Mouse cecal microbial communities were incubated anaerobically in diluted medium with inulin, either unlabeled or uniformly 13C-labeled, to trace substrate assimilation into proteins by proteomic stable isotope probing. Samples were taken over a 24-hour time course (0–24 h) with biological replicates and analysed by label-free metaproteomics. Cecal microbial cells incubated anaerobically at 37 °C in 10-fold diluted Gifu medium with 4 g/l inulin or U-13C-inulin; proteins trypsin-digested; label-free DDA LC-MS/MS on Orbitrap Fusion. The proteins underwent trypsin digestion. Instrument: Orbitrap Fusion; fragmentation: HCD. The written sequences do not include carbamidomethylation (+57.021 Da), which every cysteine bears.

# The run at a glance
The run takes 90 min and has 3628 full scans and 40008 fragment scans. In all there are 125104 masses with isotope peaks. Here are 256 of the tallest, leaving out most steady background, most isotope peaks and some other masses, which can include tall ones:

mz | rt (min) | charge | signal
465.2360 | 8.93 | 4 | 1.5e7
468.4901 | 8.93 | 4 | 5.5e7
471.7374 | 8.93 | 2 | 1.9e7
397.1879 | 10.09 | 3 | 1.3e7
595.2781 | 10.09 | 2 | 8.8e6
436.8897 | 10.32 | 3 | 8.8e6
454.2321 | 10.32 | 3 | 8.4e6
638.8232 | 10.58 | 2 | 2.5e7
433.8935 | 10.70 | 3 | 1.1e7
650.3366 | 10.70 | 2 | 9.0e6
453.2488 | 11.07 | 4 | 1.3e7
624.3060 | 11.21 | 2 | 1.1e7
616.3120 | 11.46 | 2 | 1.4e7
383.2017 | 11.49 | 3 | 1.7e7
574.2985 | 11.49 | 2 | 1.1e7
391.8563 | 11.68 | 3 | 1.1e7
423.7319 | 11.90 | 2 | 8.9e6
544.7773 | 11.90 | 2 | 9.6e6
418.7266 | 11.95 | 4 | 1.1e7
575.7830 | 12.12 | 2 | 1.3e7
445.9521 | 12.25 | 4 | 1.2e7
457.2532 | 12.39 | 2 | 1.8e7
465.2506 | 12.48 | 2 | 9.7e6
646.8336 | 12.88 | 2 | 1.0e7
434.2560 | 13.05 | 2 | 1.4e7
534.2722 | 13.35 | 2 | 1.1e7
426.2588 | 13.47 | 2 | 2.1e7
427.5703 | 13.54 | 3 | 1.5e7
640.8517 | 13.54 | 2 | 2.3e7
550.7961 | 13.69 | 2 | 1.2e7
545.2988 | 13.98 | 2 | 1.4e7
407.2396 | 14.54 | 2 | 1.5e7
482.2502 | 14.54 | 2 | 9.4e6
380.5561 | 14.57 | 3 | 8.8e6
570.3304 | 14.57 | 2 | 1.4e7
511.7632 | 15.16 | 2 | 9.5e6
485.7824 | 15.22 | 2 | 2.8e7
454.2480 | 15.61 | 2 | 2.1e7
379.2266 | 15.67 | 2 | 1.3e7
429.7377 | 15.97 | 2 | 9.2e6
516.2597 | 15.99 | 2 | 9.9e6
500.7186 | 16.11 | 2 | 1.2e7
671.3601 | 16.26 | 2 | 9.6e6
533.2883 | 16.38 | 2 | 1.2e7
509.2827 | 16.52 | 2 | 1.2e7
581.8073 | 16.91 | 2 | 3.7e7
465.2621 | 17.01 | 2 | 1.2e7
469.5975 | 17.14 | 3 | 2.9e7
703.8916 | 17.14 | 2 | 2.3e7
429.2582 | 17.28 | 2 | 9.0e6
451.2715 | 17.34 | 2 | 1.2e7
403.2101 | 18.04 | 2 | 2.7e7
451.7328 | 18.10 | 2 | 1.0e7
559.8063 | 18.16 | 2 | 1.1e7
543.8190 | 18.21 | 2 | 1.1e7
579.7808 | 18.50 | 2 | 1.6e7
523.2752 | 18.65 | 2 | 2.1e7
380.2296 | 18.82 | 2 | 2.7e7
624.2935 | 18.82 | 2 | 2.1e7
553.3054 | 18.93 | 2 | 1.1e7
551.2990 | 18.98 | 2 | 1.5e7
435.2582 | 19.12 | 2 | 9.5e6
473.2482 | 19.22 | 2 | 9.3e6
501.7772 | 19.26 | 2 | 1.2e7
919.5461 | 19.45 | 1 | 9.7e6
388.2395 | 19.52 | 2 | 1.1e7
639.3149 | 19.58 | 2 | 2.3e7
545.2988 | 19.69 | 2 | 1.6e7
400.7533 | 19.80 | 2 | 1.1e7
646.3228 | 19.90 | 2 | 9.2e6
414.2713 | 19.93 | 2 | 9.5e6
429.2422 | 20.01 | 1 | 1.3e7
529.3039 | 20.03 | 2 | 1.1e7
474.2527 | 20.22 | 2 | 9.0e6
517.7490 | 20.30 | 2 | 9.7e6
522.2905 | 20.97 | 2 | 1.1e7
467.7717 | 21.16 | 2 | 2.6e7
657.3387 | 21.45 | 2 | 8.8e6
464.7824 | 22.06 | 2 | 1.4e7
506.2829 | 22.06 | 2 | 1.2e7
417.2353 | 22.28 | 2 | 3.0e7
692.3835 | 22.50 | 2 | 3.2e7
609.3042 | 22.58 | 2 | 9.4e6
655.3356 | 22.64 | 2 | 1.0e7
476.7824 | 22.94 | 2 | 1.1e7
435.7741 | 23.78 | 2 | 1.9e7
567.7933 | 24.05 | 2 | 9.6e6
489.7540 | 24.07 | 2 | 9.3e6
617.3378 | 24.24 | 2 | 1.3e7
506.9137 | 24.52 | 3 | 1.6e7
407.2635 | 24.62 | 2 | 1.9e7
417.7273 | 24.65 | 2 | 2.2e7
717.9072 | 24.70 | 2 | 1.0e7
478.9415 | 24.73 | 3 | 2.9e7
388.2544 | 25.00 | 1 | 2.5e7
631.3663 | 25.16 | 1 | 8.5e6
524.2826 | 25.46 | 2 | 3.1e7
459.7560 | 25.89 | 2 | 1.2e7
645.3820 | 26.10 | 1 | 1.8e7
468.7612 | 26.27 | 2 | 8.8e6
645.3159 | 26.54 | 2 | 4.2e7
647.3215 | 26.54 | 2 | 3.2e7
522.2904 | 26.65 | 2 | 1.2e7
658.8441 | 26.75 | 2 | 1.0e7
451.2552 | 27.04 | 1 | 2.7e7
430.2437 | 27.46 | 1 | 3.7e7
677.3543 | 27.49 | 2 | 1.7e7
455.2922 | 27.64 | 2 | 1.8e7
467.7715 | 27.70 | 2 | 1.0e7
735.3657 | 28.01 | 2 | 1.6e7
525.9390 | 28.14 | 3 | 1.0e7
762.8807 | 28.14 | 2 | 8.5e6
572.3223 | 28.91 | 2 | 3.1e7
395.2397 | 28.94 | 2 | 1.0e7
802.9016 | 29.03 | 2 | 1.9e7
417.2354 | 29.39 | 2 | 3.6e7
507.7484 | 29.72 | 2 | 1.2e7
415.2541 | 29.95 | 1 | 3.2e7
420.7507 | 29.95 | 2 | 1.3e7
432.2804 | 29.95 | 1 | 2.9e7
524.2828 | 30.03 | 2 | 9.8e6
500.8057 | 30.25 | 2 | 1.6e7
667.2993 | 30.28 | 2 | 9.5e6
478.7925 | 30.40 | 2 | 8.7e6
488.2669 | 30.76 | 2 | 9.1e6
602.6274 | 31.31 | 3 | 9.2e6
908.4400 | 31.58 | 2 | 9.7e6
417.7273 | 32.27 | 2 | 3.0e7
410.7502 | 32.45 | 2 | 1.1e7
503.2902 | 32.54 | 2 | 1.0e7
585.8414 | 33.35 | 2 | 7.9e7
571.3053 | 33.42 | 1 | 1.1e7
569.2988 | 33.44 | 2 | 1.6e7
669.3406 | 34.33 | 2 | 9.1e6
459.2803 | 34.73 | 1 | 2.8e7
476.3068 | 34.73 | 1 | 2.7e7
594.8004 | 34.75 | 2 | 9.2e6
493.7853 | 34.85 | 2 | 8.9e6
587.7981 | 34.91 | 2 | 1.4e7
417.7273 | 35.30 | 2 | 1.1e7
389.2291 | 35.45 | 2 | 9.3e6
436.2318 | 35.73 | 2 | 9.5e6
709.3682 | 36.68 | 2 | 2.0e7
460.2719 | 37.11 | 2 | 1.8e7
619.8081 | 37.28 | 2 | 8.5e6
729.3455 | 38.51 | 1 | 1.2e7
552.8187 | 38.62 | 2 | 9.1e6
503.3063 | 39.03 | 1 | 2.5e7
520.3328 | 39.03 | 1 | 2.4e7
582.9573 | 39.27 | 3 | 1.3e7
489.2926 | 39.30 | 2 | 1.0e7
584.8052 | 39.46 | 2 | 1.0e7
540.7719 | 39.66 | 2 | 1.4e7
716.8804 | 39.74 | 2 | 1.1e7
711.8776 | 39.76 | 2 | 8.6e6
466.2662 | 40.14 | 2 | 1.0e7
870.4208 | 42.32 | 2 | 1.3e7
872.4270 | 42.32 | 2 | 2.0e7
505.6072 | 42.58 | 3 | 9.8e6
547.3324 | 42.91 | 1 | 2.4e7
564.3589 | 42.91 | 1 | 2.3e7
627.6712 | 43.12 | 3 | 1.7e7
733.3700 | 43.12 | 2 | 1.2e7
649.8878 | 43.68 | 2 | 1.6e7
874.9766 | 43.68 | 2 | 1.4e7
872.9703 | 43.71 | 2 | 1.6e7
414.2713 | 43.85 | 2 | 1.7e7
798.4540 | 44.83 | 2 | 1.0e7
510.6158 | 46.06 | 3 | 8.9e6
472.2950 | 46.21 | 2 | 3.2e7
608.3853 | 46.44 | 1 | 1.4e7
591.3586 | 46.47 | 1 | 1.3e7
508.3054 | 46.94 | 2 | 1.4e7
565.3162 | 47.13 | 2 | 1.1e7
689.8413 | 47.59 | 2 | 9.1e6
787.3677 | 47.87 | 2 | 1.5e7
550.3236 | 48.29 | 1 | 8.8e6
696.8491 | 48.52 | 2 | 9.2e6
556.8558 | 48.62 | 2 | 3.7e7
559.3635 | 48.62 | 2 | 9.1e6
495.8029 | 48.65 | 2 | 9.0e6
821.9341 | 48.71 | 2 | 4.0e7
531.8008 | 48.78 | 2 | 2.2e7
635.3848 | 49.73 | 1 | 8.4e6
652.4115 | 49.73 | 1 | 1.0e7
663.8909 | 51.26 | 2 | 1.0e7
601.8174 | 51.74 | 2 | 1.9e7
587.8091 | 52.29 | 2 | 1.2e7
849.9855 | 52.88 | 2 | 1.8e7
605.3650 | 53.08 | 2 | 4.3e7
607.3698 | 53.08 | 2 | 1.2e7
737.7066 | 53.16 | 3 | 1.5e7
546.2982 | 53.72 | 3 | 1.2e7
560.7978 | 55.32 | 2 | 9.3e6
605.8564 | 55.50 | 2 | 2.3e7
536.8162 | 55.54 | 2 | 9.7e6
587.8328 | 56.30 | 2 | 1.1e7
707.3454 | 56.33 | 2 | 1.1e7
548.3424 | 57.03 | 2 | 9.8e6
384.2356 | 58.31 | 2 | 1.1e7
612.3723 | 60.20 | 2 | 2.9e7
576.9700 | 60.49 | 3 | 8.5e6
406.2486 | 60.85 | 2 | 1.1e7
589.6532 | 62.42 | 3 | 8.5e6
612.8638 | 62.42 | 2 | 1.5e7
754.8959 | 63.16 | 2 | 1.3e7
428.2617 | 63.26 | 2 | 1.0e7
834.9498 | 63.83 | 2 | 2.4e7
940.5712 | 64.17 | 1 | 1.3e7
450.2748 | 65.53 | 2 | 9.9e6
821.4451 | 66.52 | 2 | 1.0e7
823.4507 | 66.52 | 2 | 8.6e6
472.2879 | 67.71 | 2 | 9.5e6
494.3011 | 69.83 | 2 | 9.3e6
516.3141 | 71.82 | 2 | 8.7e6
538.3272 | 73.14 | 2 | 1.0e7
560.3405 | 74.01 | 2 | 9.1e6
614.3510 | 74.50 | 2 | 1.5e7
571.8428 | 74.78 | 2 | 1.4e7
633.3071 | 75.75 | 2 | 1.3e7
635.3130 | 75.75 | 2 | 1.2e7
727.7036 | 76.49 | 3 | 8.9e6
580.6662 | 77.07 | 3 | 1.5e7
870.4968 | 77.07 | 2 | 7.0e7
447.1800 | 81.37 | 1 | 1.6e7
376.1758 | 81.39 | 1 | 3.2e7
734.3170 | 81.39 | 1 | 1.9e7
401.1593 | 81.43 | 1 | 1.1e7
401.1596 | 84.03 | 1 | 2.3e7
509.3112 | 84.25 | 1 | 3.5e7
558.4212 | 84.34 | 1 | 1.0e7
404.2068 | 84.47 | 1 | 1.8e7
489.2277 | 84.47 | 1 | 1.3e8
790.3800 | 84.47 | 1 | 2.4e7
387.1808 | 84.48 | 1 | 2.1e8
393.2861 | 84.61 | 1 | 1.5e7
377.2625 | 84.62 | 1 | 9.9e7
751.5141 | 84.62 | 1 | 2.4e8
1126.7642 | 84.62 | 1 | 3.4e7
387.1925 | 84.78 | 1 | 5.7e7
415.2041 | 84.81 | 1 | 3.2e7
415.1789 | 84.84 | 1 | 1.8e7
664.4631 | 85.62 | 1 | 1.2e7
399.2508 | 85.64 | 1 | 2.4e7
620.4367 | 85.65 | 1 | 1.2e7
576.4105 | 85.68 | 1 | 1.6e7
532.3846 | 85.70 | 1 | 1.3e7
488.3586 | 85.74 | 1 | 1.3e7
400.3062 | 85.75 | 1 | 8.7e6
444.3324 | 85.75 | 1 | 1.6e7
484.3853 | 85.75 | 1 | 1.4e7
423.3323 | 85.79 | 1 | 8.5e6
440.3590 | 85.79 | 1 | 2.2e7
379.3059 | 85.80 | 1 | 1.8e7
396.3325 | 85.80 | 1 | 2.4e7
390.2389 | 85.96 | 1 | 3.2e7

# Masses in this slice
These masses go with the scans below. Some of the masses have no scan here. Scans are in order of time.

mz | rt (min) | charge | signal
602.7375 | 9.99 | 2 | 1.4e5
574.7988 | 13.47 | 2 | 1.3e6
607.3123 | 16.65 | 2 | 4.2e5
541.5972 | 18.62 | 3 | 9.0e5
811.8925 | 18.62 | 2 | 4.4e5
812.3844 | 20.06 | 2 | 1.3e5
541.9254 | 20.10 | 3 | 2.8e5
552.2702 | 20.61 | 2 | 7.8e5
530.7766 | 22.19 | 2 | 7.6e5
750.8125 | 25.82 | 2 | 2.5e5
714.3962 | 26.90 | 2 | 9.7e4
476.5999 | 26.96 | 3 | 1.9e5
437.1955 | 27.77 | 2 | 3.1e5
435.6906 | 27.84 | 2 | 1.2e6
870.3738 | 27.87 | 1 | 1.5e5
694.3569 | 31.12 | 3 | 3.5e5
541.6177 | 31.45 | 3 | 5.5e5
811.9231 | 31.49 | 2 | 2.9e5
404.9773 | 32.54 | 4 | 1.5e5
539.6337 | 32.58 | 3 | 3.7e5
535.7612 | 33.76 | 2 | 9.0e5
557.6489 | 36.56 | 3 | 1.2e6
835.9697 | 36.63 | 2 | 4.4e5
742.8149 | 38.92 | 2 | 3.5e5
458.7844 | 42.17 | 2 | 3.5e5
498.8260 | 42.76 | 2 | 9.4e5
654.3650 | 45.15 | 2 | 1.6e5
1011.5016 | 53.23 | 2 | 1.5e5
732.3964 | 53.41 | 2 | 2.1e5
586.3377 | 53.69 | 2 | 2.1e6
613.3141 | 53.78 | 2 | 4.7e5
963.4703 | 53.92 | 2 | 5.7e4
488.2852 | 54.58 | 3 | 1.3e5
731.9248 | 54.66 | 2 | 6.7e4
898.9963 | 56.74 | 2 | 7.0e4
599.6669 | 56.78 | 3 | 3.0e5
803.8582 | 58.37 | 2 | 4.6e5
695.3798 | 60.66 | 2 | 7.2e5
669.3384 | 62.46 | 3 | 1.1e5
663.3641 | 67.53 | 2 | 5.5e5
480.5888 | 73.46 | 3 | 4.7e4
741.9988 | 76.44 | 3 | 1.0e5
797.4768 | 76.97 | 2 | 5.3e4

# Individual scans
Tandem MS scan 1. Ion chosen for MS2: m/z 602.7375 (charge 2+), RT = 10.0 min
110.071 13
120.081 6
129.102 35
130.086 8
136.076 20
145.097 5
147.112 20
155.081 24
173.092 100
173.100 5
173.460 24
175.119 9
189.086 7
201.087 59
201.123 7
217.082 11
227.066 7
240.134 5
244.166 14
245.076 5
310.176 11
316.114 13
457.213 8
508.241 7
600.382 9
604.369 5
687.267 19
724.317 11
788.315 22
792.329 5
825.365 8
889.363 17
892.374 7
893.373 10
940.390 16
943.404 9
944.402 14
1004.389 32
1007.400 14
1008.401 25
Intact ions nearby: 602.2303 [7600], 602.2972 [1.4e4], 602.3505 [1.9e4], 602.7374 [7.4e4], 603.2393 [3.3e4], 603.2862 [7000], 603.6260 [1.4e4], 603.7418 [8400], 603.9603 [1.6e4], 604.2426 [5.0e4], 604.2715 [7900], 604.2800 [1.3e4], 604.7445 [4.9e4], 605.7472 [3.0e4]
Annotated peaks: 129.10 [y1-H2O] | 130.09 [y1-NH3] | 136.08 [imm(Y)] | 147.11 [y1] | 173.09 [a2] | 189.09 [int DT-CO] | 201.09 [b2] | 217.08 [int DT] | 227.07 [int ED-H2O] | 245.08 [int ED] | 310.18 [y2] | 316.11 [b3] | 457.21 [y3] | 508.24 [y4-CH4SO] | 687.27 [y5] | 724.32 [y6-CH4SO] | 788.32 [y6] | 825.37 [y7-CH4SO] | 889.36 [y7] | 940.39 [y8-CH4SO] | 1004.39 [y8]
Match: AEDTTDDM[+15.9949]YK
Estimated confidence: confident, 99%
Other contenders: n/a

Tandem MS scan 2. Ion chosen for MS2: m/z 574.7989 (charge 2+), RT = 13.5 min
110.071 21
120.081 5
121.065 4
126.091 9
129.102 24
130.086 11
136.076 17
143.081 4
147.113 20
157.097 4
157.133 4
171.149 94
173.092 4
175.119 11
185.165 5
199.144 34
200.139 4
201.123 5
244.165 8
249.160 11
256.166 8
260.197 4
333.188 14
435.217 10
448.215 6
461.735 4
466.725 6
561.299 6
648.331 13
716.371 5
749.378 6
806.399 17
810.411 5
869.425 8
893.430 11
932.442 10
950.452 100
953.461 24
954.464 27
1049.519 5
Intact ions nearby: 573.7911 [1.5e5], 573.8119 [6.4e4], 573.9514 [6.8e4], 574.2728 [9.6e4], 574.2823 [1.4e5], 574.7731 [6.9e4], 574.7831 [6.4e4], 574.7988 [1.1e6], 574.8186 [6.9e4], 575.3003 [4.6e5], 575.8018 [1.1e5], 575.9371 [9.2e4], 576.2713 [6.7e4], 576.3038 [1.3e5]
Annotated peaks: 129.10 [int VG-CO] | 157.10 [int VG] | 171.15 [a2] | 175.12 [y1] | 199.14 [b2] | 201.12 [int SL] | 256.17 [b3] | 333.19 [y3] | 448.22 [y4] | 466.73 [y10-H2O++] | 561.30 [y5] | 648.33 [y6] | 749.38 [y7] | 806.40 [y8] | 893.43 [y9] | 932.44 [y10-H2O] | 950.45 [y10] | 1049.52 [y11]
Match: VVGSGTSLDSAR
Estimated confidence: confident, 99%
Other contenders: n/a

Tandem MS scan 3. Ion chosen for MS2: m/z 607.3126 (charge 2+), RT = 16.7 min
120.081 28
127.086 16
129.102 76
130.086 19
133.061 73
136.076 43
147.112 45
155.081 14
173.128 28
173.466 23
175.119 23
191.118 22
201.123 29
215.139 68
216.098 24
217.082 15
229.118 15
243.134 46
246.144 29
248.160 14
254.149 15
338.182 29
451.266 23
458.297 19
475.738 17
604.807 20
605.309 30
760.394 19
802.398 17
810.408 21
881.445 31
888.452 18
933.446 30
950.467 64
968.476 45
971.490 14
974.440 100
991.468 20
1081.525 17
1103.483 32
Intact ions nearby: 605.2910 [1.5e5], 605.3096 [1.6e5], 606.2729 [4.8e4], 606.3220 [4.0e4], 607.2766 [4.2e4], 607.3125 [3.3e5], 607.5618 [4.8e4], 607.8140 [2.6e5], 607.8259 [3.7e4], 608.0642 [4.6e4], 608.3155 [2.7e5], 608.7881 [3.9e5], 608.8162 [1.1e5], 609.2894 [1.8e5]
Annotated peaks: 133.06 [y1] | 173.13 [a2] | 201.12 [b2] | 216.10 [int TGG] | 229.12 [y2-NH3] | 246.14 [y2] | 338.18 [b3] | 451.27 [b4] | 475.74 [b11-H2O++] | 810.41 [b9] | 881.45 [b10] | 950.47 [b11-H2O] | 968.48 [b11]
Match: ISHISTGGGASLN
Estimated confidence: confident, 99%
Other contenders: n/a

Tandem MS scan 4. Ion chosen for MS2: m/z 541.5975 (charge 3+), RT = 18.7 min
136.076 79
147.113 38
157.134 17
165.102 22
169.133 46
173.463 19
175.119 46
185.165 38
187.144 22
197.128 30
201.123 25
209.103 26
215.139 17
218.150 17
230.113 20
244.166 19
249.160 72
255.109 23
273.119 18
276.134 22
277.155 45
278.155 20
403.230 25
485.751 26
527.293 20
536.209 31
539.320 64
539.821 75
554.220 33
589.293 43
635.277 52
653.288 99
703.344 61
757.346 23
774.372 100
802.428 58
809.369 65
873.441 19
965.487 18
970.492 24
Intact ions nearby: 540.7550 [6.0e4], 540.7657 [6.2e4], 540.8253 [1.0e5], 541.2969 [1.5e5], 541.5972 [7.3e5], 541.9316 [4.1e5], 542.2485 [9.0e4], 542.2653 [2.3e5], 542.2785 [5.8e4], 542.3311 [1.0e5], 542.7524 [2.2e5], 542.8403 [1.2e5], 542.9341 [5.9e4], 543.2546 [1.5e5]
Annotated peaks: 169.13 [int VP-CO] | 175.12 [y1] | 197.13 [int VP] | 201.12 [int TV] | 209.10 [b2] | 273.12 [y2-NH3] | 403.23 [y3] | 485.75 [y9++] | 536.21 [b5-H2O] | 554.22 [b5] | 589.29 [y5] | 635.28 [b6-H2O] | 653.29 [b6] | 757.35 [y7-NH3] | 774.37 [y7] | 873.44 [y8] | 970.49 [y9]
Match: AHEDTVPVANGEIDR
Estimated confidence: confident, 99%
Other contenders: n/a

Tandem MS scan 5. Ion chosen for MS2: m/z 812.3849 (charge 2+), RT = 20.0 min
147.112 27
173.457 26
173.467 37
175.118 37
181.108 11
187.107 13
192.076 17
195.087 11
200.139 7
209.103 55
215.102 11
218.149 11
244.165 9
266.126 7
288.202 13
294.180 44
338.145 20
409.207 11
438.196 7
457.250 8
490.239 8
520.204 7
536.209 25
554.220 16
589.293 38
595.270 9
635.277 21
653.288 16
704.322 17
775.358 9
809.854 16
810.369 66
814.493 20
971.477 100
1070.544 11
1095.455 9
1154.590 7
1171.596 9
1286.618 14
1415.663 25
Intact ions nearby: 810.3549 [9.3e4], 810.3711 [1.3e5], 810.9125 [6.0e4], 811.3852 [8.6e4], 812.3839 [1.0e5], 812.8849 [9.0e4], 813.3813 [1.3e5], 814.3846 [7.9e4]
Relative to scan 4, this peptide measures about 0.98 Da heavier. Shared peaks include scan 4's b2, b5, b6, y1 and y5. Moved by the same mass: scan 4's y7 to 775.36, y9 to 971.48.
Annotated peaks: 175.12 [y1] | 181.11 [a2] | 209.10 [b2] | 338.15 [b3] | 536.21 [b5-H2O] | 554.22 [b5] | 589.29 [y5] | 635.28 [b6-H2O] | 653.29 [b6] | 704.32 [y6] | 775.36 [y7] | 971.48 [y9] | 1070.54 [y10] | 1171.60 [y11] | 1286.62 [y12] | 1415.66 [y13]
Match: AHEDTVPVAN[+0.9840]GEIDR
Estimated confidence: confident, 99%
Other contenders: n/a

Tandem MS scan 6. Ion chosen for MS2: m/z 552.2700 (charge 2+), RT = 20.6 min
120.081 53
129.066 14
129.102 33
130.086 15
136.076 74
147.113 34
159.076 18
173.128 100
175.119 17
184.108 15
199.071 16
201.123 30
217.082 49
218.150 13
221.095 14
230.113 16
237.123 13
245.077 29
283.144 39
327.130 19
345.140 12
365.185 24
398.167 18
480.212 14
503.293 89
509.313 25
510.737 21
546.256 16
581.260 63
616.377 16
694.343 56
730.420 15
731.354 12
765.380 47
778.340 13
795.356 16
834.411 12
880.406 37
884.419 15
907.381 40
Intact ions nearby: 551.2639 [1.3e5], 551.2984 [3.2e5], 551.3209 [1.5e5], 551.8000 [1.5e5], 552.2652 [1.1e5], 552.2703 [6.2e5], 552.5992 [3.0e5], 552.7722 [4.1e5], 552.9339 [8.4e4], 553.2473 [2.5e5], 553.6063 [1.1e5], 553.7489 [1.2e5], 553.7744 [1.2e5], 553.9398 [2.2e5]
Annotated peaks: 175.12 [y1] | 217.08 [a2] | 245.08 [b2] | 503.29 [y5] | 616.38 [y6] | 730.42 [y7]
Match: DEENIGGTLR
Estimated confidence: confident, 99%
Other contenders: n/a

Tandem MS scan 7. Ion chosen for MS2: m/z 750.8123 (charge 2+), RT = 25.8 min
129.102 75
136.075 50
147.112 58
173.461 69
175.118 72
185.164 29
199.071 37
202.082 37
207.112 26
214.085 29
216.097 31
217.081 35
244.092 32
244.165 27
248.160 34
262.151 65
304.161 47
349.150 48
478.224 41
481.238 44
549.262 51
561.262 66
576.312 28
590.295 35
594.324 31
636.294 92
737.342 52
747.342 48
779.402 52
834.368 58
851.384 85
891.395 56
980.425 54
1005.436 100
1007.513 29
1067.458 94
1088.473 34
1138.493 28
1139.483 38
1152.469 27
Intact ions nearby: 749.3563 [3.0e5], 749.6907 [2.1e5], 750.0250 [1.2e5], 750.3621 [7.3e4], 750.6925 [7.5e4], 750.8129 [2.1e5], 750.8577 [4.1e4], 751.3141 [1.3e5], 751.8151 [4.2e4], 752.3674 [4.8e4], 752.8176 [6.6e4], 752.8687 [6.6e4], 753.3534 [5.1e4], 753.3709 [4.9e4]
Annotated peaks: 175.12 [y1] | 202.08 [b2] | 304.16 [y2] | 349.15 [b3] | 561.26 [y5] | 747.34 [y6] | 834.37 [y7] | 891.40 [y8] | 1005.44 [y9] | 1088.47 [y10-CH4SO] | 1152.47 [y10]
Match: NSFM[+15.9949]NGSWGAEER
Estimated confidence: confident, 99%
Other contenders: n/a

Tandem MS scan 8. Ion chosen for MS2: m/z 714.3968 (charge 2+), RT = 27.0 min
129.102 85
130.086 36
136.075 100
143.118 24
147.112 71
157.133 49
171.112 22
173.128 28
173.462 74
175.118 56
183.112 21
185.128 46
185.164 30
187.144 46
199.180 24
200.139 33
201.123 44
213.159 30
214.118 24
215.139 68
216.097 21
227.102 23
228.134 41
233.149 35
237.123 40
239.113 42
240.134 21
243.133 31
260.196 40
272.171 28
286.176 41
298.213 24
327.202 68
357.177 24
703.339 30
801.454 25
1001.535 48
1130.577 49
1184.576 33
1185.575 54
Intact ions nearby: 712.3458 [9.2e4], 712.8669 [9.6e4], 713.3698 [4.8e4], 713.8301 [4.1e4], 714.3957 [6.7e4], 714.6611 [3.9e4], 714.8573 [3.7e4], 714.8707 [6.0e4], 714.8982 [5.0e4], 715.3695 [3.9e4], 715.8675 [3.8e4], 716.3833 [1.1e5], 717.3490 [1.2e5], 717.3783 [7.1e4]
Annotated peaks: 157.13 [a2] | 175.12 [y1] | 185.13 [b2] | 298.21 [b3] | 801.45 [y6] | 1001.54 [y8] | 1130.58 [y9]
Match: ALIEAELEQQKR
Estimated confidence: fairly confident, 90%
Other contenders: n/a

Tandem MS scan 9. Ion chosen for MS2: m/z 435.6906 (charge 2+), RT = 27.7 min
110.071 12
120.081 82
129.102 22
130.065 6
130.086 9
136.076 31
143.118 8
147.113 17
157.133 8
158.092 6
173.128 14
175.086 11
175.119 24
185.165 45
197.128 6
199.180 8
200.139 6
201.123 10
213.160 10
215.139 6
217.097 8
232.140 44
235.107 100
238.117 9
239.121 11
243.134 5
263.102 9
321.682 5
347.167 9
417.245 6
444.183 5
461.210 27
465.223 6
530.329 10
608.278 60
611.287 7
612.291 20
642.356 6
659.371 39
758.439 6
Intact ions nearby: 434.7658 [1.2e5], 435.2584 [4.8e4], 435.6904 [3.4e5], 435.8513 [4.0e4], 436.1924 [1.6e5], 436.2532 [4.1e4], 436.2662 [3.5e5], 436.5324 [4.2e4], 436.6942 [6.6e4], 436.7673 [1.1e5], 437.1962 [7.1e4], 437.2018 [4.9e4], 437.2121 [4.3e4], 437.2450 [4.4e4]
Annotated peaks: 120.08 [imm(F)] | 158.09 [y1-NH3] | 175.12 [y1] | 232.14 [y2] | 235.11 [a2] | 263.10 [b2] | 347.17 [y3] | 444.18 [y4-NH3] | 461.21 [y4] | 608.28 [y5]
Match: DFFNDGR
Estimated confidence: fairly confident, 90%
Other contenders: n/a

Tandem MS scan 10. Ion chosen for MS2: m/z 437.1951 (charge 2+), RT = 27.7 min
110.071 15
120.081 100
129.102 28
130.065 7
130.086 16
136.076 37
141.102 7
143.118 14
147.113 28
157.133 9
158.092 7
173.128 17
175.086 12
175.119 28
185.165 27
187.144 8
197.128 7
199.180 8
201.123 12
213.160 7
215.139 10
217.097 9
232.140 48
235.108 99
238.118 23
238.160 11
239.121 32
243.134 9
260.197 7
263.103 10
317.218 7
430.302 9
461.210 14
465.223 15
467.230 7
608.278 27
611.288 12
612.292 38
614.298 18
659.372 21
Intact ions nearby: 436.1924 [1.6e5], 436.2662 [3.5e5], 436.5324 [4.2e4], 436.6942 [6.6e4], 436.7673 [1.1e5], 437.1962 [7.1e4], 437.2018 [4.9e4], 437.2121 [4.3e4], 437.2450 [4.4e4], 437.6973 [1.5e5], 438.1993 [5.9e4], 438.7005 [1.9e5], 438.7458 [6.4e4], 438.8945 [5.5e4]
Annotated peaks: 120.08 [imm(F)] | 158.09 [y1-NH3] | 175.12 [y1] | 232.14 [y2] | 235.11 [a2] | 263.10 [b2] | 461.21 [y4] | 608.28 [y5]
Match: DFFNDGR picked at isotope +3
Estimated confidence: fairly confident, 95%
Other contenders: n/a

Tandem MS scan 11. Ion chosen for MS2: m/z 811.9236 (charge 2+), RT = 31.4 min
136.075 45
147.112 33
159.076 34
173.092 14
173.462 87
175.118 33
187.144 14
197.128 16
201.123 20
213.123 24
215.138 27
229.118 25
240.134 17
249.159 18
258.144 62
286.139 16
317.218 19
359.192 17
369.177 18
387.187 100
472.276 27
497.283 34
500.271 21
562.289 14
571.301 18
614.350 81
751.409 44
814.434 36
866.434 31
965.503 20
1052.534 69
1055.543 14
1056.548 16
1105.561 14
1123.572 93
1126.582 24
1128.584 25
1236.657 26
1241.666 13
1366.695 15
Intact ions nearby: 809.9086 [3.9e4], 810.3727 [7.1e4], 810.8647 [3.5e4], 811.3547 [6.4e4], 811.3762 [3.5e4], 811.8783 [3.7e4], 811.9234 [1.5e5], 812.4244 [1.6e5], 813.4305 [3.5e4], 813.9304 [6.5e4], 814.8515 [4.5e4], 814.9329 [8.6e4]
Annotated peaks: 147.11 [y1] | 159.08 [b2] | 201.12 [int VE-CO] | 229.12 [int VE] | 240.13 [b3-H2O] | 258.14 [b3] | 286.14 [int GVE] | 317.22 [y3] | 359.19 [a4] | 369.18 [b4-H2O] | 387.19 [b4] | 472.28 [a5] | 500.27 [b5] | 562.29 [y11++] | 614.35 [y6] | 751.41 [y7] | 866.43 [y8] | 965.50 [y9] | 1052.53 [y10] | 1105.56 [y11-H2O] | 1123.57 [y11] | 1236.66 [y12]
Match: TGVEIASVDHPAEGLK
Estimated confidence: confident, 99%
Other contenders: n/a

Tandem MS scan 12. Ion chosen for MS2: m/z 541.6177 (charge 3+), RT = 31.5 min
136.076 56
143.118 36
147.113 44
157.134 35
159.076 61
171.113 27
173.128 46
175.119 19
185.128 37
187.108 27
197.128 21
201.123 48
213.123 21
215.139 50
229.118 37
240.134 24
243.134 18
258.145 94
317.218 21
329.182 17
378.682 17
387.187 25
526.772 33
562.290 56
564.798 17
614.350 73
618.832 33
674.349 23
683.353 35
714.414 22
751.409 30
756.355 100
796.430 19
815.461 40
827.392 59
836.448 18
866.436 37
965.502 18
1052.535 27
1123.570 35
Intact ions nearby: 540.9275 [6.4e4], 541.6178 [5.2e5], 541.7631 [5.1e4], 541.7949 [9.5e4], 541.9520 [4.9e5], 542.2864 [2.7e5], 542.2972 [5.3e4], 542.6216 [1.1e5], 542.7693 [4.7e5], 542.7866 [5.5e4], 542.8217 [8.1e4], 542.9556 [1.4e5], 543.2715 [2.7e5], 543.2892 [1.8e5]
The same neutral mass as scan 11, in a different charge state and at about the same time. Shared peaks include that scan's y3, y6, y7, y8, y9, y10, y11 and y11++.
Annotated peaks: 143.12 [int GL-CO] | 147.11 [y1] | 157.13 [int IA-CO] | 159.08 [b2] | 171.11 [int GL] | 185.13 [int IA] | 187.11 [int SV] | 201.12 [int VE-CO] | 215.14 [int EI-CO] | 229.12 [int VE] | 240.13 [b3-H2O] | 243.13 [int EI] | 258.15 [b3] | 317.22 [y3] | 387.19 [b4] | 526.77 [y10++] | 562.29 [y11++] | 614.35 [y6] | 618.83 [y12++] | 674.35 [y13-H2O++] | 683.35 [y13++] | 751.41 [y7] | 866.44 [y8] | 965.50 [y9] | 1052.54 [y10] | 1123.57 [y11]
Match: TGVEIASVDHPAEGLK
Estimated confidence: confident, 99%
Other contenders: n/a

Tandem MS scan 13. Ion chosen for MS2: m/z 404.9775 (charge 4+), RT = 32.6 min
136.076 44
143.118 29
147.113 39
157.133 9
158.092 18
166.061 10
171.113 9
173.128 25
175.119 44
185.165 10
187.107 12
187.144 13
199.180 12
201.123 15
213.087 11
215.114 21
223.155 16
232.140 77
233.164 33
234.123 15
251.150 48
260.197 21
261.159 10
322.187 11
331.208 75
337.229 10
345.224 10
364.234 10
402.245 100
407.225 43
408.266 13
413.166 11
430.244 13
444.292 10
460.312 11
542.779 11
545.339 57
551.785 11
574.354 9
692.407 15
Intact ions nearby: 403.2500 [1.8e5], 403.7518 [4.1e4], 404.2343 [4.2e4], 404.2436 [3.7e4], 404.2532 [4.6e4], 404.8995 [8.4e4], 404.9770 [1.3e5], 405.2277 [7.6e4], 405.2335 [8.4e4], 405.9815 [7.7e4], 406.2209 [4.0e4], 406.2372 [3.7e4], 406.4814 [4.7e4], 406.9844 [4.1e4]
Annotated peaks: 143.12 [int GL-CO] | 158.09 [y1-NH3] | 171.11 [int GL] | 175.12 [y1] | 215.11 [y2-NH3] | 223.16 [a2] | 232.14 [y2] | 251.15 [b2] | 322.19 [int HLA] | 331.21 [y3] | 364.23 [b3] | 402.25 [y4] | 542.78 [b11-H2O++] | 551.79 [b11++]
Match: LHLAHTLN[+0.9840]GSGLAVGR
Estimated confidence: fairly confident, 90%
Other contenders: n/a

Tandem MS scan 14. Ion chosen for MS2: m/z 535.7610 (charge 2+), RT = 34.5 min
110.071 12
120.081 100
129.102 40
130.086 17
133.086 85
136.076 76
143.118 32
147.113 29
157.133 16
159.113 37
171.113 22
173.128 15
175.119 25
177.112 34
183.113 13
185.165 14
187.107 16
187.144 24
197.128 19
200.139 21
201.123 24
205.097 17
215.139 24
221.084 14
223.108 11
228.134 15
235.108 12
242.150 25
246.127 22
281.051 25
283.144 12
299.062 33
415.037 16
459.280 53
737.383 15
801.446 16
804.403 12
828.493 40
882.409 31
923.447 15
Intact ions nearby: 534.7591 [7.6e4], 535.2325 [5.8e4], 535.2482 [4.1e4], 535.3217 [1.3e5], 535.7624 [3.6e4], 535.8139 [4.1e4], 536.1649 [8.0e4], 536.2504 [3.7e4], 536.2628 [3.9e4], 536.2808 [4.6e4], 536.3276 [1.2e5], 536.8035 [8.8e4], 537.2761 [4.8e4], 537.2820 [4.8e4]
Annotated peaks: 120.08 [imm(F)] | 129.10 [y1-H2O] | 130.09 [y1-NH3] | 147.11 [y1] | 205.10 [b2] | 737.38 [y6] | 923.45 [y8]
Match: FGEFEINSK
Estimated confidence: confident, 99%
Other contenders: n/a

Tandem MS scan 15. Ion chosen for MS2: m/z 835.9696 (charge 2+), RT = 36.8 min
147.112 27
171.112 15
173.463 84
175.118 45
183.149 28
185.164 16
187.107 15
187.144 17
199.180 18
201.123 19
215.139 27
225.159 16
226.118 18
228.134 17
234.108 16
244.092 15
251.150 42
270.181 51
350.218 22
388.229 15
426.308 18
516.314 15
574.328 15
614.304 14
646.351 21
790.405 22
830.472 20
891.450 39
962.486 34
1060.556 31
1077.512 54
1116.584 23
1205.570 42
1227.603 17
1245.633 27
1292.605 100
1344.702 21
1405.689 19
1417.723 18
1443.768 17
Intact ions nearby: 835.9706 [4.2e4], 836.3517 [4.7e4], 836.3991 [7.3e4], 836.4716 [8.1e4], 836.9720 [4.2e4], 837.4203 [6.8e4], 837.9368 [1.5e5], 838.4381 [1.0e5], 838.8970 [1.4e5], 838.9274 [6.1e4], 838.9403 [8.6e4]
Annotated peaks: 147.11 [y1] | 426.31 [b4] | 516.31 [y6] | 1116.58 [y12] | 1245.63 [y13] | 1344.70 [y14] | 1443.77 [y15]
Match: KVVVETADAEIAAAGVK
Estimated confidence: fairly confident, 90%
Other contenders: n/a

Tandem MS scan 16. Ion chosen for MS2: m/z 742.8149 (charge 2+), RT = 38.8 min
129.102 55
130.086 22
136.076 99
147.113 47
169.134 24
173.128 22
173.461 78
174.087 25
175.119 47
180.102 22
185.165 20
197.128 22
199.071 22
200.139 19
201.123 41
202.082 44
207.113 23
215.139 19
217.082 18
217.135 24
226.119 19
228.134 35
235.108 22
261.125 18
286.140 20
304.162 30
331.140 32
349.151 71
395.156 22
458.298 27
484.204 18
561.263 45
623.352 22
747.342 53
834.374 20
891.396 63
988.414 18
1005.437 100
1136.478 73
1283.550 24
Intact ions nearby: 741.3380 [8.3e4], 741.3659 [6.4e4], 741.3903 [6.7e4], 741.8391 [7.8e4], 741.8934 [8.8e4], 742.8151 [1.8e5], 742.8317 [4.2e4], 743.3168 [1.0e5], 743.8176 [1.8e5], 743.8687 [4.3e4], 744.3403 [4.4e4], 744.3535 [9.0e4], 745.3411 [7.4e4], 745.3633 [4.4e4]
Relative to scan 7, the neutral mass is about 15.99 Da lighter. The peaks in common include that scan's b3, y1, y2, y5, y6, y7, y8 and y9. Moved by the same mass: that scan's y10 to 1136.48.
Annotated peaks: 174.09 [a2] | 175.12 [y1] | 202.08 [b2] | 207.11 [int SF-CO] | 235.11 [int SF] | 304.16 [y2] | 331.14 [b3-H2O] | 349.15 [b3] | 561.26 [y5] | 747.34 [y6] | 834.37 [y7] | 891.40 [y8] | 988.41 [y9-NH3] | 1005.44 [y9] | 1136.48 [y10] | 1283.55 [y11]
Match: NSFMNGSWGAEER
Estimated confidence: confident, 99%
Other contenders: n/a

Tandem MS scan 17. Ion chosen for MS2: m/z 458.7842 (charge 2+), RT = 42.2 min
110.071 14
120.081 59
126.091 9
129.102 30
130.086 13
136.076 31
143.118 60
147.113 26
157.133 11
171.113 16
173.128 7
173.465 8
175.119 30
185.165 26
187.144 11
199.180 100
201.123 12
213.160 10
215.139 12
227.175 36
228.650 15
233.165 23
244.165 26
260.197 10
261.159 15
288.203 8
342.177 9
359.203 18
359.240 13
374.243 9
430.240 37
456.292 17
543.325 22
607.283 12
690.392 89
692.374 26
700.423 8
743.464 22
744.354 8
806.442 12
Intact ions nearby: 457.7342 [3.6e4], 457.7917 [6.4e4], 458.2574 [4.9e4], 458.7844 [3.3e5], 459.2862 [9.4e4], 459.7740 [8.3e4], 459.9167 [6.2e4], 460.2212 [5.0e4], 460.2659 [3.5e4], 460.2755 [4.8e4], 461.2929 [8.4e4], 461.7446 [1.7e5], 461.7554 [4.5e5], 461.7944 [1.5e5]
Annotated peaks: 120.08 [imm(F)] | 175.12 [y1] | 199.18 [a2] | 227.18 [b2] | 233.17 [int IF-CO] | 261.16 [int IF] | 342.18 [y3-NH3] | 359.20 [y3] | 374.24 [b3] | 430.24 [y4] | 543.33 [y5] | 690.39 [y6]
Match: LIFLAPSR
Estimated confidence: confident, 98%
Other contenders: n/a

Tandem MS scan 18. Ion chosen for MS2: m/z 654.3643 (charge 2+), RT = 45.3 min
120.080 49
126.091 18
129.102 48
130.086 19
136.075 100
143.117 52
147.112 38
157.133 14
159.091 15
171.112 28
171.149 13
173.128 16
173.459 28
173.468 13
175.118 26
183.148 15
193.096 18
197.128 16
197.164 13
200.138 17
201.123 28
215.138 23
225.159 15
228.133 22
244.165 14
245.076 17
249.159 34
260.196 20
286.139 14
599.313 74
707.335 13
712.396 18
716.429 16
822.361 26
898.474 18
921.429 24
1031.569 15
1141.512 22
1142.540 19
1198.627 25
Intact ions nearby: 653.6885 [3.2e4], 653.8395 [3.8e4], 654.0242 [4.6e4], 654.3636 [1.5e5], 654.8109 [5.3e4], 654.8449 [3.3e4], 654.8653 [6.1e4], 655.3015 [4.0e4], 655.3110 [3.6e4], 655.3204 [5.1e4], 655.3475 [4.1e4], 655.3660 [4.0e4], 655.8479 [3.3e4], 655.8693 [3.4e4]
Annotated peaks: 129.10 [y1-H2O] | 130.09 [y1-NH3] | 136.08 [imm(Y)] | 147.11 [y1] | 249.16 [a2] | 716.43 [y7] | 1031.57 [y10]
Match: LYDTVTGIQLGK
Estimated confidence: leaning, 75%
Other contenders: LYVSNGSVVELK (doubtful, 5%)

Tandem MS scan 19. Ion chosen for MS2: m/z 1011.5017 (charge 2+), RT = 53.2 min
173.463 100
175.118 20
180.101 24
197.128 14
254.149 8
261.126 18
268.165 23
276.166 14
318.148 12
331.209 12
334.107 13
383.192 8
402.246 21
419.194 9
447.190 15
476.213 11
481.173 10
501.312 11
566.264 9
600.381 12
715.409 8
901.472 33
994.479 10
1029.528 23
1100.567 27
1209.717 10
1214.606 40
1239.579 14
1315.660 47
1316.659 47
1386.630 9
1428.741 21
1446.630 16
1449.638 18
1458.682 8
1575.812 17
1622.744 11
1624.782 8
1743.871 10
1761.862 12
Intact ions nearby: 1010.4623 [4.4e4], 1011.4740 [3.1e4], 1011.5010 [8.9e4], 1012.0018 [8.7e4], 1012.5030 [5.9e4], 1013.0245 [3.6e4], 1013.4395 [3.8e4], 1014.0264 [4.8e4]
Annotated peaks: 175.12 [y1] | 197.13 [b2-CH4SO] | 254.15 [b3-CH4SO] | 261.13 [b2] | 318.15 [b3] | 331.21 [y3] | 334.11 [int M[+15.9949]GE] | 383.19 [b4-CH4SO] | 402.25 [y4] | 419.19 [a4] | 447.19 [b4] | 481.17 [int M[+15.9949]GEF] | 501.31 [y5] | 600.38 [y6] | 715.41 [y7] | 901.47 [y9] | 1029.53 [y10] | 1100.57 [y11] | 1214.61 [y12] | 1315.66 [y13] | 1316.66 [y13 iso1] | 1428.74 [y14] | 1575.81 [y15] | 1743.87 [y17-H2O] | 1761.86 [y17]
Match: LM[+15.9949]GEFLTNAQGEDVVAGVR
Estimated confidence: confident, 99%
Other contenders: n/a

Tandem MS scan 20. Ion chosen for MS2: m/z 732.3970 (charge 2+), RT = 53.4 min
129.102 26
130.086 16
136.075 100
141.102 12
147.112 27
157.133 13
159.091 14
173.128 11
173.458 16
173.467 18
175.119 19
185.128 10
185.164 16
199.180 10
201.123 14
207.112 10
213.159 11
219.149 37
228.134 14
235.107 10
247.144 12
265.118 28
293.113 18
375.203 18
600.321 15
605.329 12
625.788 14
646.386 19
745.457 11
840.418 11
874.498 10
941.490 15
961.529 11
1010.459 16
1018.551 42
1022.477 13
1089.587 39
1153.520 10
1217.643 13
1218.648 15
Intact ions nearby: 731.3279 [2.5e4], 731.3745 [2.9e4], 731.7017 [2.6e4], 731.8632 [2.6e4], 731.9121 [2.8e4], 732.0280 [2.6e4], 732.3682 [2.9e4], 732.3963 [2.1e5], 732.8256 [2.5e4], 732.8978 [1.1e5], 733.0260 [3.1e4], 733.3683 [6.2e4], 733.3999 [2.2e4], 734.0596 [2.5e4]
Annotated peaks: 175.12 [y1] | 219.15 [a2] | 247.14 [b2] | 375.20 [b3] | 600.32 [y12-H2O++] | 646.39 [y6] | 745.46 [y7] | 874.50 [y8] | 961.53 [y9] | 1018.55 [y10] | 1089.59 [y11] | 1217.64 [y12] | 1218.65 [y12 iso1]
Match: FVQAGSEVSTLLGR
Estimated confidence: confident, 99%
Other contenders: n/a

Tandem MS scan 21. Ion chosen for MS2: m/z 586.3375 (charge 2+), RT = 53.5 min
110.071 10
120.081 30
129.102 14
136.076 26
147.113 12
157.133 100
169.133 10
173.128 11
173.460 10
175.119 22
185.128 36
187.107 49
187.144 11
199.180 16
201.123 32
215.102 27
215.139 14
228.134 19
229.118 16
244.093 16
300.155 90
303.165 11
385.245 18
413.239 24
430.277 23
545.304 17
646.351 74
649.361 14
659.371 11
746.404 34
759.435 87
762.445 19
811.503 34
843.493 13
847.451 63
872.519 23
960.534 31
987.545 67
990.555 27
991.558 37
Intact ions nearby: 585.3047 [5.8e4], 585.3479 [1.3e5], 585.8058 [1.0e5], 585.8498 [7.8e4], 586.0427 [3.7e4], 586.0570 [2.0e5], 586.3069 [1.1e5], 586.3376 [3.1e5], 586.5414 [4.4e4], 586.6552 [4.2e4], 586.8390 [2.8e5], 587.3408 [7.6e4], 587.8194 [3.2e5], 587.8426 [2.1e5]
Annotated peaks: 157.13 [a2] | 175.12 [y1] | 185.13 [b2] | 187.14 [int IT-CO] | 201.12 [int ID-CO] | 215.14 [int IT] | 229.12 [int ID] | 300.16 [b3] | 385.25 [a4] | 413.24 [b4] | 430.28 [y4] | 545.30 [y5] | 646.35 [y6] | 759.44 [y7] | 872.52 [y8] | 987.55 [y9]
Match: AIDIITDAIAR
Estimated confidence: confident, 99%
Other contenders: n/a

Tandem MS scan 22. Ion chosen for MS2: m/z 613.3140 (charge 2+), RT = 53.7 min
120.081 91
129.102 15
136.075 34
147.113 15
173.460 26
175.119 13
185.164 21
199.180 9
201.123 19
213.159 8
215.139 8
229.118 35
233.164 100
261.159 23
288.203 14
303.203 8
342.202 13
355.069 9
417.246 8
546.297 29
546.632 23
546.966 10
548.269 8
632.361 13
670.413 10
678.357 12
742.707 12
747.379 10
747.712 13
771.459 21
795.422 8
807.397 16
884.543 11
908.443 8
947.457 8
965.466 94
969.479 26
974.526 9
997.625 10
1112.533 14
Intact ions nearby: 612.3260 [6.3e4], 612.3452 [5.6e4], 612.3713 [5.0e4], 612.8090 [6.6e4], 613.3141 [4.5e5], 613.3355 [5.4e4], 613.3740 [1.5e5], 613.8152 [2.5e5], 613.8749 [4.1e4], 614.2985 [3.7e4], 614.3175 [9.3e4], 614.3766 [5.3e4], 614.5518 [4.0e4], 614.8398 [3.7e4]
Annotated peaks: 120.08 [imm(F)] | 175.12 [y1] | 233.16 [a2] | 261.16 [b2] | 288.20 [y2] | 417.25 [y3] | 546.30 [y4-H2O] | 548.27 [b5] | 678.36 [y5] | 807.40 [y6] | 908.44 [y7] | 947.46 [y8-H2O] | 965.47 [y8] | 1112.53 [y9]
Match: LFGTENFEIR
Estimated confidence: confident, 99%
Other contenders: n/a

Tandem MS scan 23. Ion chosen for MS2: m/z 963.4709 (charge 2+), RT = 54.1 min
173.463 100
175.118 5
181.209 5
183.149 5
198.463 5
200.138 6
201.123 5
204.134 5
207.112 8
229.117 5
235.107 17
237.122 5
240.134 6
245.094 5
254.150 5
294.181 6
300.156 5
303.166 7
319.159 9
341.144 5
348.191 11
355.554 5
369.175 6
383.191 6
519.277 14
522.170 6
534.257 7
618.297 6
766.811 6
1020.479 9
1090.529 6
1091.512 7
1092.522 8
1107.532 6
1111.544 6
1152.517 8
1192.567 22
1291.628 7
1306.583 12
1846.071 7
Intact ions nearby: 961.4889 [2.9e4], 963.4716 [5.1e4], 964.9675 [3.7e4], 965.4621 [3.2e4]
Annotated peaks: no ion series assigned
Match: no reliable match

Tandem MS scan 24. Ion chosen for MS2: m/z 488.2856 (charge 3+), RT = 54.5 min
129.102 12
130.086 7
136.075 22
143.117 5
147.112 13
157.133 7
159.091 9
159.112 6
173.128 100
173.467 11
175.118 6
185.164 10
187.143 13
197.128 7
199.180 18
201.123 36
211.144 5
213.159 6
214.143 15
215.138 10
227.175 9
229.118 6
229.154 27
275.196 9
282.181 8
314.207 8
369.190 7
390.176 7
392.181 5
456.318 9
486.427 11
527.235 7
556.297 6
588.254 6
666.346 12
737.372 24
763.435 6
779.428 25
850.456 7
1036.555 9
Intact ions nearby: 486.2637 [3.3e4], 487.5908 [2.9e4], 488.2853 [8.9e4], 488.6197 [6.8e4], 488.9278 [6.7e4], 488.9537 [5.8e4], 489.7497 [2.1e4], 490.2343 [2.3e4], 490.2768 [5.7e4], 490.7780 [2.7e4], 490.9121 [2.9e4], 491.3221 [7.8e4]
Annotated peaks: 136.08 [imm(Y)] | 173.13 [a2] | 185.16 [int VL-CO] | 187.14 [int LT-CO] | 197.13 [int LT-H2O] | 201.12 [b2] | 211.14 [int LP] | 213.16 [int VL] | 215.14 [int LT] | 282.18 [b3-H2O] | 314.21 [int VLT] | 369.19 [y6++] | 390.18 [y3] | 527.24 [y4] | 556.30 [int PIHHA] | 737.37 [y6] | 850.46 [y7]
Match: TVVLTVLPIHHAY
Estimated confidence: fairly confident, 90%
Other contenders: n/a

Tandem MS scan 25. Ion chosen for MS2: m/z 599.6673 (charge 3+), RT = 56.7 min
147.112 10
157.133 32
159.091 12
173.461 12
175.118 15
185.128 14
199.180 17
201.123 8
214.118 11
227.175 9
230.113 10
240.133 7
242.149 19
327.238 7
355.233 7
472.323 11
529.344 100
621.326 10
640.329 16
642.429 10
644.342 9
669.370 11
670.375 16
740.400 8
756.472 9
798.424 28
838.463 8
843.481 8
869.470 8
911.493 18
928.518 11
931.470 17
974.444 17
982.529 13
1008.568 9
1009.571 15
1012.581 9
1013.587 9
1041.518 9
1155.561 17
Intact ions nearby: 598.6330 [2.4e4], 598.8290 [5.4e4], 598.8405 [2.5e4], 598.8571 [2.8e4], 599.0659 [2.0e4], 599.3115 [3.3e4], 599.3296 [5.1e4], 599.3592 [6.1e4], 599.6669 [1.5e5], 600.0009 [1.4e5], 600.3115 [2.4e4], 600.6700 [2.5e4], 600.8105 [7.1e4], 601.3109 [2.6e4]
Annotated peaks: 157.13 [int AL-CO] | 175.12 [y1] | 185.13 [int AL] | 199.18 [int LL-CO] | 227.18 [int LL] | 242.15 [int IGA] | 355.23 [int IGAL] | 472.32 [y4] | 529.34 [y5] | 642.43 [y6] | 670.38 [b6] | 756.47 [y7] | 869.47 [b8] | 911.49 [y9-NH3] | 928.52 [y9] | 982.53 [y10-NH3] | 1041.52 [b10] | 1155.56 [b11]
Match: KLLDEAQAGDNIGALLR
Estimated confidence: confident, 99%
Other contenders: n/a

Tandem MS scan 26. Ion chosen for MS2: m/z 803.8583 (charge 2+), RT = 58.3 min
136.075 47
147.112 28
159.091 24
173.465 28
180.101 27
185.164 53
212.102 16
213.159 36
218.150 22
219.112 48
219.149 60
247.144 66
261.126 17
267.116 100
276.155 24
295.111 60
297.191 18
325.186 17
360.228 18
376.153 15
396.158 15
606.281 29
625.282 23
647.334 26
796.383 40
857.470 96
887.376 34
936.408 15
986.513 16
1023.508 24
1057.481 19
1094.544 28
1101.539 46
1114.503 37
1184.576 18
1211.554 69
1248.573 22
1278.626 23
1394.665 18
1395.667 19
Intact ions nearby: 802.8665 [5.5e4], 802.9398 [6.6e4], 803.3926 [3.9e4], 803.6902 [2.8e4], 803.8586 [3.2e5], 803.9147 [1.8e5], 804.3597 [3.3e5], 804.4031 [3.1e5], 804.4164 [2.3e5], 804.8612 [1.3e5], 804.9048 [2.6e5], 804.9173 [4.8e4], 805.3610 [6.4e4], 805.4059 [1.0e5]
Annotated peaks: 136.08 [imm(Y)] | 147.11 [y1] | 212.10 [int PGG] | 267.12 [a2] | 276.16 [y2] | 295.11 [b2] | 325.19 [int PGGI] | 396.16 [b3] | 606.28 [y11++] | 625.28 [y5] | 887.38 [y7] | 1057.48 [y9] | 1114.50 [y10] | 1211.55 [y11]
Match: YMTPGGIFDAYDEK
Estimated confidence: confident, 99%
Other contenders: n/a

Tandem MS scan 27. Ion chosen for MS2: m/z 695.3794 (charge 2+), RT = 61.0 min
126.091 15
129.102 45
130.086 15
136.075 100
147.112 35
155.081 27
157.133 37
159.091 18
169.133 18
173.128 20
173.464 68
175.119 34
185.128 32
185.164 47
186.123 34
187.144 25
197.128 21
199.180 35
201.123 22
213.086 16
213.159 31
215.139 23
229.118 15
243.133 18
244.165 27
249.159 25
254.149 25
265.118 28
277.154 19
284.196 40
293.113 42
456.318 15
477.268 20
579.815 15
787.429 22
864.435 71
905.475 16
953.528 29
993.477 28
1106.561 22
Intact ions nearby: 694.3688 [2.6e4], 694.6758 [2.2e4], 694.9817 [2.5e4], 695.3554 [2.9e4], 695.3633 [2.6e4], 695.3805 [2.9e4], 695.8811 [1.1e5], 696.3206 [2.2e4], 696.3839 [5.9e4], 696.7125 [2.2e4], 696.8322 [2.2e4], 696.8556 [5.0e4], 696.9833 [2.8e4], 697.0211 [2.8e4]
Annotated peaks: 129.10 [y1-H2O] | 130.09 [y1-NH3] | 147.11 [y1] | 159.09 [imm(W)] | 244.17 [a3] | 254.15 [b3-H2O]
Match: ASLDIATDPWGIK picked at isotope +3
Estimated confidence: tentative, 50%
Other contenders: n/a

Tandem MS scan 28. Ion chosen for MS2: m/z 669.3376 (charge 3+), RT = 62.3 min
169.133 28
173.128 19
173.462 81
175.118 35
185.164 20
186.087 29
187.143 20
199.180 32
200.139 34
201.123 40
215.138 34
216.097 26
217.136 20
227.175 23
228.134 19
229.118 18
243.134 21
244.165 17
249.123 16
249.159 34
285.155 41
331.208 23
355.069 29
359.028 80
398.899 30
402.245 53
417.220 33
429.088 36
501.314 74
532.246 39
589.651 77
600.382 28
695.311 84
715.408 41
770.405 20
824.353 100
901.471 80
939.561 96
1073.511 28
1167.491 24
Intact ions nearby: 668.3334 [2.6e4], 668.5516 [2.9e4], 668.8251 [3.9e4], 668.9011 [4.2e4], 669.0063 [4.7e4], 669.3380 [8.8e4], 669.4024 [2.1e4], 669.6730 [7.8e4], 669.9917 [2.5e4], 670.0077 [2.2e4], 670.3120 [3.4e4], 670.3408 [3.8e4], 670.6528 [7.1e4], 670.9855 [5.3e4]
Relative to scan 19, the neutral mass is about 16.00 Da lighter. The peaks in common include scan 19's y1, y3, y4, y5, y6, y7 and y9.
Annotated peaks: 175.12 [y1] | 217.14 [a2] | 228.13 [int VAG] | 331.21 [y3] | 402.25 [y4] | 501.31 [y5] | 600.38 [y6] | 715.41 [y7] | 901.47 [y9]
Match: LMGEFLTNAQGEDVVAGVR
Estimated confidence: fairly confident, 90%
Other contenders: n/a

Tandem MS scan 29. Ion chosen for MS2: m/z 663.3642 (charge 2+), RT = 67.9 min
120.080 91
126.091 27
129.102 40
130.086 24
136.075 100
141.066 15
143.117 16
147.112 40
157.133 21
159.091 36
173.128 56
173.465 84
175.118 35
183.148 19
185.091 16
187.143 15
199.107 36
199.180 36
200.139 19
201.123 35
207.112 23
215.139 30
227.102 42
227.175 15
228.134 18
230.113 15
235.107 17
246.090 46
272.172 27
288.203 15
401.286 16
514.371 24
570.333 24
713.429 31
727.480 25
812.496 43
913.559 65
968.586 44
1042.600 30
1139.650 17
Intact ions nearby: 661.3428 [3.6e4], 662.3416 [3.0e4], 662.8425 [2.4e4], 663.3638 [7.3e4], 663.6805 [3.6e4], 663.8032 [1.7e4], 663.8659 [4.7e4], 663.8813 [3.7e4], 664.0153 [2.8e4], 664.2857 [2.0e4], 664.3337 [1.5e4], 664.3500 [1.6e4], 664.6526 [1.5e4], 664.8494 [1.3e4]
Annotated peaks: 159.09 [imm(W)] | 175.12 [y1] | 288.20 [y2] | 401.29 [y3] | 514.37 [y4] | 570.33 [y9++] | 727.48 [y6] | 913.56 [y7] | 1042.60 [y8] | 1139.65 [y9]
Match: ADPEWNVILLR
Estimated confidence: confident, 99%
Other contenders: n/a

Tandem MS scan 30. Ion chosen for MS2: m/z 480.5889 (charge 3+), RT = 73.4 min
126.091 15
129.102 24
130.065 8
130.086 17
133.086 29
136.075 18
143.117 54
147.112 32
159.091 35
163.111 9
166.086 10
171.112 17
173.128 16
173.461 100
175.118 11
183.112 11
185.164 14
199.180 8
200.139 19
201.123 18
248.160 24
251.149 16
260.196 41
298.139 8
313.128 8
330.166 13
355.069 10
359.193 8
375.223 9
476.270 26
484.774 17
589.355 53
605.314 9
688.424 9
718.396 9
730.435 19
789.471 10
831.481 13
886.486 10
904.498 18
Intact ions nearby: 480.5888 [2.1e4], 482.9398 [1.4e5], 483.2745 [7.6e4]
Annotated peaks: 129.10 [y1-H2O] | 130.09 [y1-NH3] | 147.11 [y1] | 159.09 [imm(W)] | 248.16 [y2] | 359.19 [y3-H2O] | 484.77 [y8++] | 605.31 [y5] | 718.40 [y6] | 831.48 [y7]
Match: DGWLHLLDIETK
Estimated confidence: confident, 98%
Other contenders: n/a

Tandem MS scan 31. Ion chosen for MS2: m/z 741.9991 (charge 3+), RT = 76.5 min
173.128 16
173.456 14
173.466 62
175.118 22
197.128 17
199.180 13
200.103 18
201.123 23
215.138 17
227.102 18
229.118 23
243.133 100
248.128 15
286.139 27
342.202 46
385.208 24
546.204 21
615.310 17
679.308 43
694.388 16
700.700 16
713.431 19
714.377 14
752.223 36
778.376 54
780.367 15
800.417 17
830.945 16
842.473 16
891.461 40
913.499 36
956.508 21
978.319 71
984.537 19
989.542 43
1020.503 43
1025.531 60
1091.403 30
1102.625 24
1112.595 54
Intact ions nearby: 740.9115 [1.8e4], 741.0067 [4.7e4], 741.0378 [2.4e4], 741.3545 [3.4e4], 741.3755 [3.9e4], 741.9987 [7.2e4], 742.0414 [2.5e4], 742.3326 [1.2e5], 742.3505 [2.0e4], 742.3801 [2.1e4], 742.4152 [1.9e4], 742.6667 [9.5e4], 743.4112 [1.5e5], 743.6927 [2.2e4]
Annotated peaks: 175.12 [y1] | 342.20 [int ELV] | 615.31 [y5-CH4SO] | 679.31 [y5] | 714.38 [y6-CH4SO] | 752.22 [b6] | 778.38 [y6] | 891.46 [y7] | 956.51 [y8-CH4SO] | 978.32 [b8] | 1020.50 [y8] | 1091.40 [b9]
Match: CDM[+15.9949]VDDPELLELVDM[+15.9949]EIR
Estimated confidence: fairly confident, 90%
Other contenders: n/a

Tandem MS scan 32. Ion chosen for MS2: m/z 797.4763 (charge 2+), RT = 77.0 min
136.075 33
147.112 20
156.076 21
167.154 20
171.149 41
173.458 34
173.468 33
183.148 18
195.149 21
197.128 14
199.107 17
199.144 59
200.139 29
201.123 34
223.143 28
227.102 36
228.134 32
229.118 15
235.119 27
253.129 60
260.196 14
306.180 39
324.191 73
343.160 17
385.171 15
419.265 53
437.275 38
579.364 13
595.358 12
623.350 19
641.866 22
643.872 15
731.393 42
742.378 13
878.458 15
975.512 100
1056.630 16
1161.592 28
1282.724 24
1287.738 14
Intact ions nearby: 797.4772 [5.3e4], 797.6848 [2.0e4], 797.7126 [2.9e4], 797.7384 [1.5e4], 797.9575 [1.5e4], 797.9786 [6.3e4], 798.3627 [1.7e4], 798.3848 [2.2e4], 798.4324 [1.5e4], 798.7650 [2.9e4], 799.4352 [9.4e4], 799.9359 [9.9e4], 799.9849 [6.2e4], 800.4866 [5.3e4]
Annotated peaks: 147.11 [y1] | 171.15 [a2] | 199.14 [b2] | 260.20 [y2] | 641.87 [y11++] | 1056.63 [y9] | 1282.72 [y11]
Match: VVLPELDLENIVLK
Estimated confidence: fairly confident, 90%
Other contenders: n/a

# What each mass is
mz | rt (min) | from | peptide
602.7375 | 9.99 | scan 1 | AEDTTDDM[+15.9949]YK
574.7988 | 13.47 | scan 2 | VVGSGTSLDSAR
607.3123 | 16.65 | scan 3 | ISHISTGGGASLN
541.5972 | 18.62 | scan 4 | AHEDTVPVANGEIDR
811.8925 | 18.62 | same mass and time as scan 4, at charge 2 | AHEDTVPVANGEIDR
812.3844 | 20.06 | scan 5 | AHEDTVPVAN[+0.9840]GEIDR
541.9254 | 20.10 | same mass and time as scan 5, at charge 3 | AHEDTVPVAN[+0.9840]GEIDR
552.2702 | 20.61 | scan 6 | DEENIGGTLR
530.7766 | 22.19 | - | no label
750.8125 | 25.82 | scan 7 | NSFM[+15.9949]NGSWGAEER
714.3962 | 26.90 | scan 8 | ALIEAELEQQKR
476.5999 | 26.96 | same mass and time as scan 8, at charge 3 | ALIEAELEQQKR
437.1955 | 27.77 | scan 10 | DFFNDGR picked at isotope +3
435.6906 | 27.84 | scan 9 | DFFNDGR
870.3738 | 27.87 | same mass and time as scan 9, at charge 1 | DFFNDGR
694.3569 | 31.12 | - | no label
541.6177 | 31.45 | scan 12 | TGVEIASVDHPAEGLK
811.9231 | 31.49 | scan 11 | TGVEIASVDHPAEGLK
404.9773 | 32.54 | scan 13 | LHLAHTLN[+0.9840]GSGLAVGR
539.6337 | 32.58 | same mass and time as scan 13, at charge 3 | LHLAHTLN[+0.9840]GSGLAVGR
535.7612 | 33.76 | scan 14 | FGEFEINSK
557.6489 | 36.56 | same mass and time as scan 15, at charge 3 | KVVVETADAEIAAAGVK
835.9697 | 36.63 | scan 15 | KVVVETADAEIAAAGVK
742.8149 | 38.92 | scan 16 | NSFMNGSWGAEER
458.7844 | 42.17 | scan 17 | LIFLAPSR
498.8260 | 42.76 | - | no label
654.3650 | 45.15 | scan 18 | LYDTVTGIQLGK (uncertain)
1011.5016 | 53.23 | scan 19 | LM[+15.9949]GEFLTNAQGEDVVAGVR
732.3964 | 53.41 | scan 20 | FVQAGSEVSTLLGR
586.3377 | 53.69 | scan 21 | AIDIITDAIAR
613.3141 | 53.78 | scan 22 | LFGTENFEIR
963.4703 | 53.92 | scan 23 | no label
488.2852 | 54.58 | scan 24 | TVVLTVLPIHHAY
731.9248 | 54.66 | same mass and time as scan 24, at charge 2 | TVVLTVLPIHHAY
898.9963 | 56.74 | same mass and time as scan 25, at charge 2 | KLLDEAQAGDNIGALLR
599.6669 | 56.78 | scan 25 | KLLDEAQAGDNIGALLR
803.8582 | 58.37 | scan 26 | YMTPGGIFDAYDEK
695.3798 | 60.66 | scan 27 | ASLDIATDPWGIK picked at isotope +3 (uncertain)
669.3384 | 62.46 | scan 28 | LMGEFLTNAQGEDVVAGVR
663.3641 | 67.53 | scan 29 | ADPEWNVILLR
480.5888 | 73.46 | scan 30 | DGWLHLLDIETK
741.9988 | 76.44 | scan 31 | CDM[+15.9949]VDDPELLELVDM[+15.9949]EIR
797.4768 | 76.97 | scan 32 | VVLPELDLENIVLK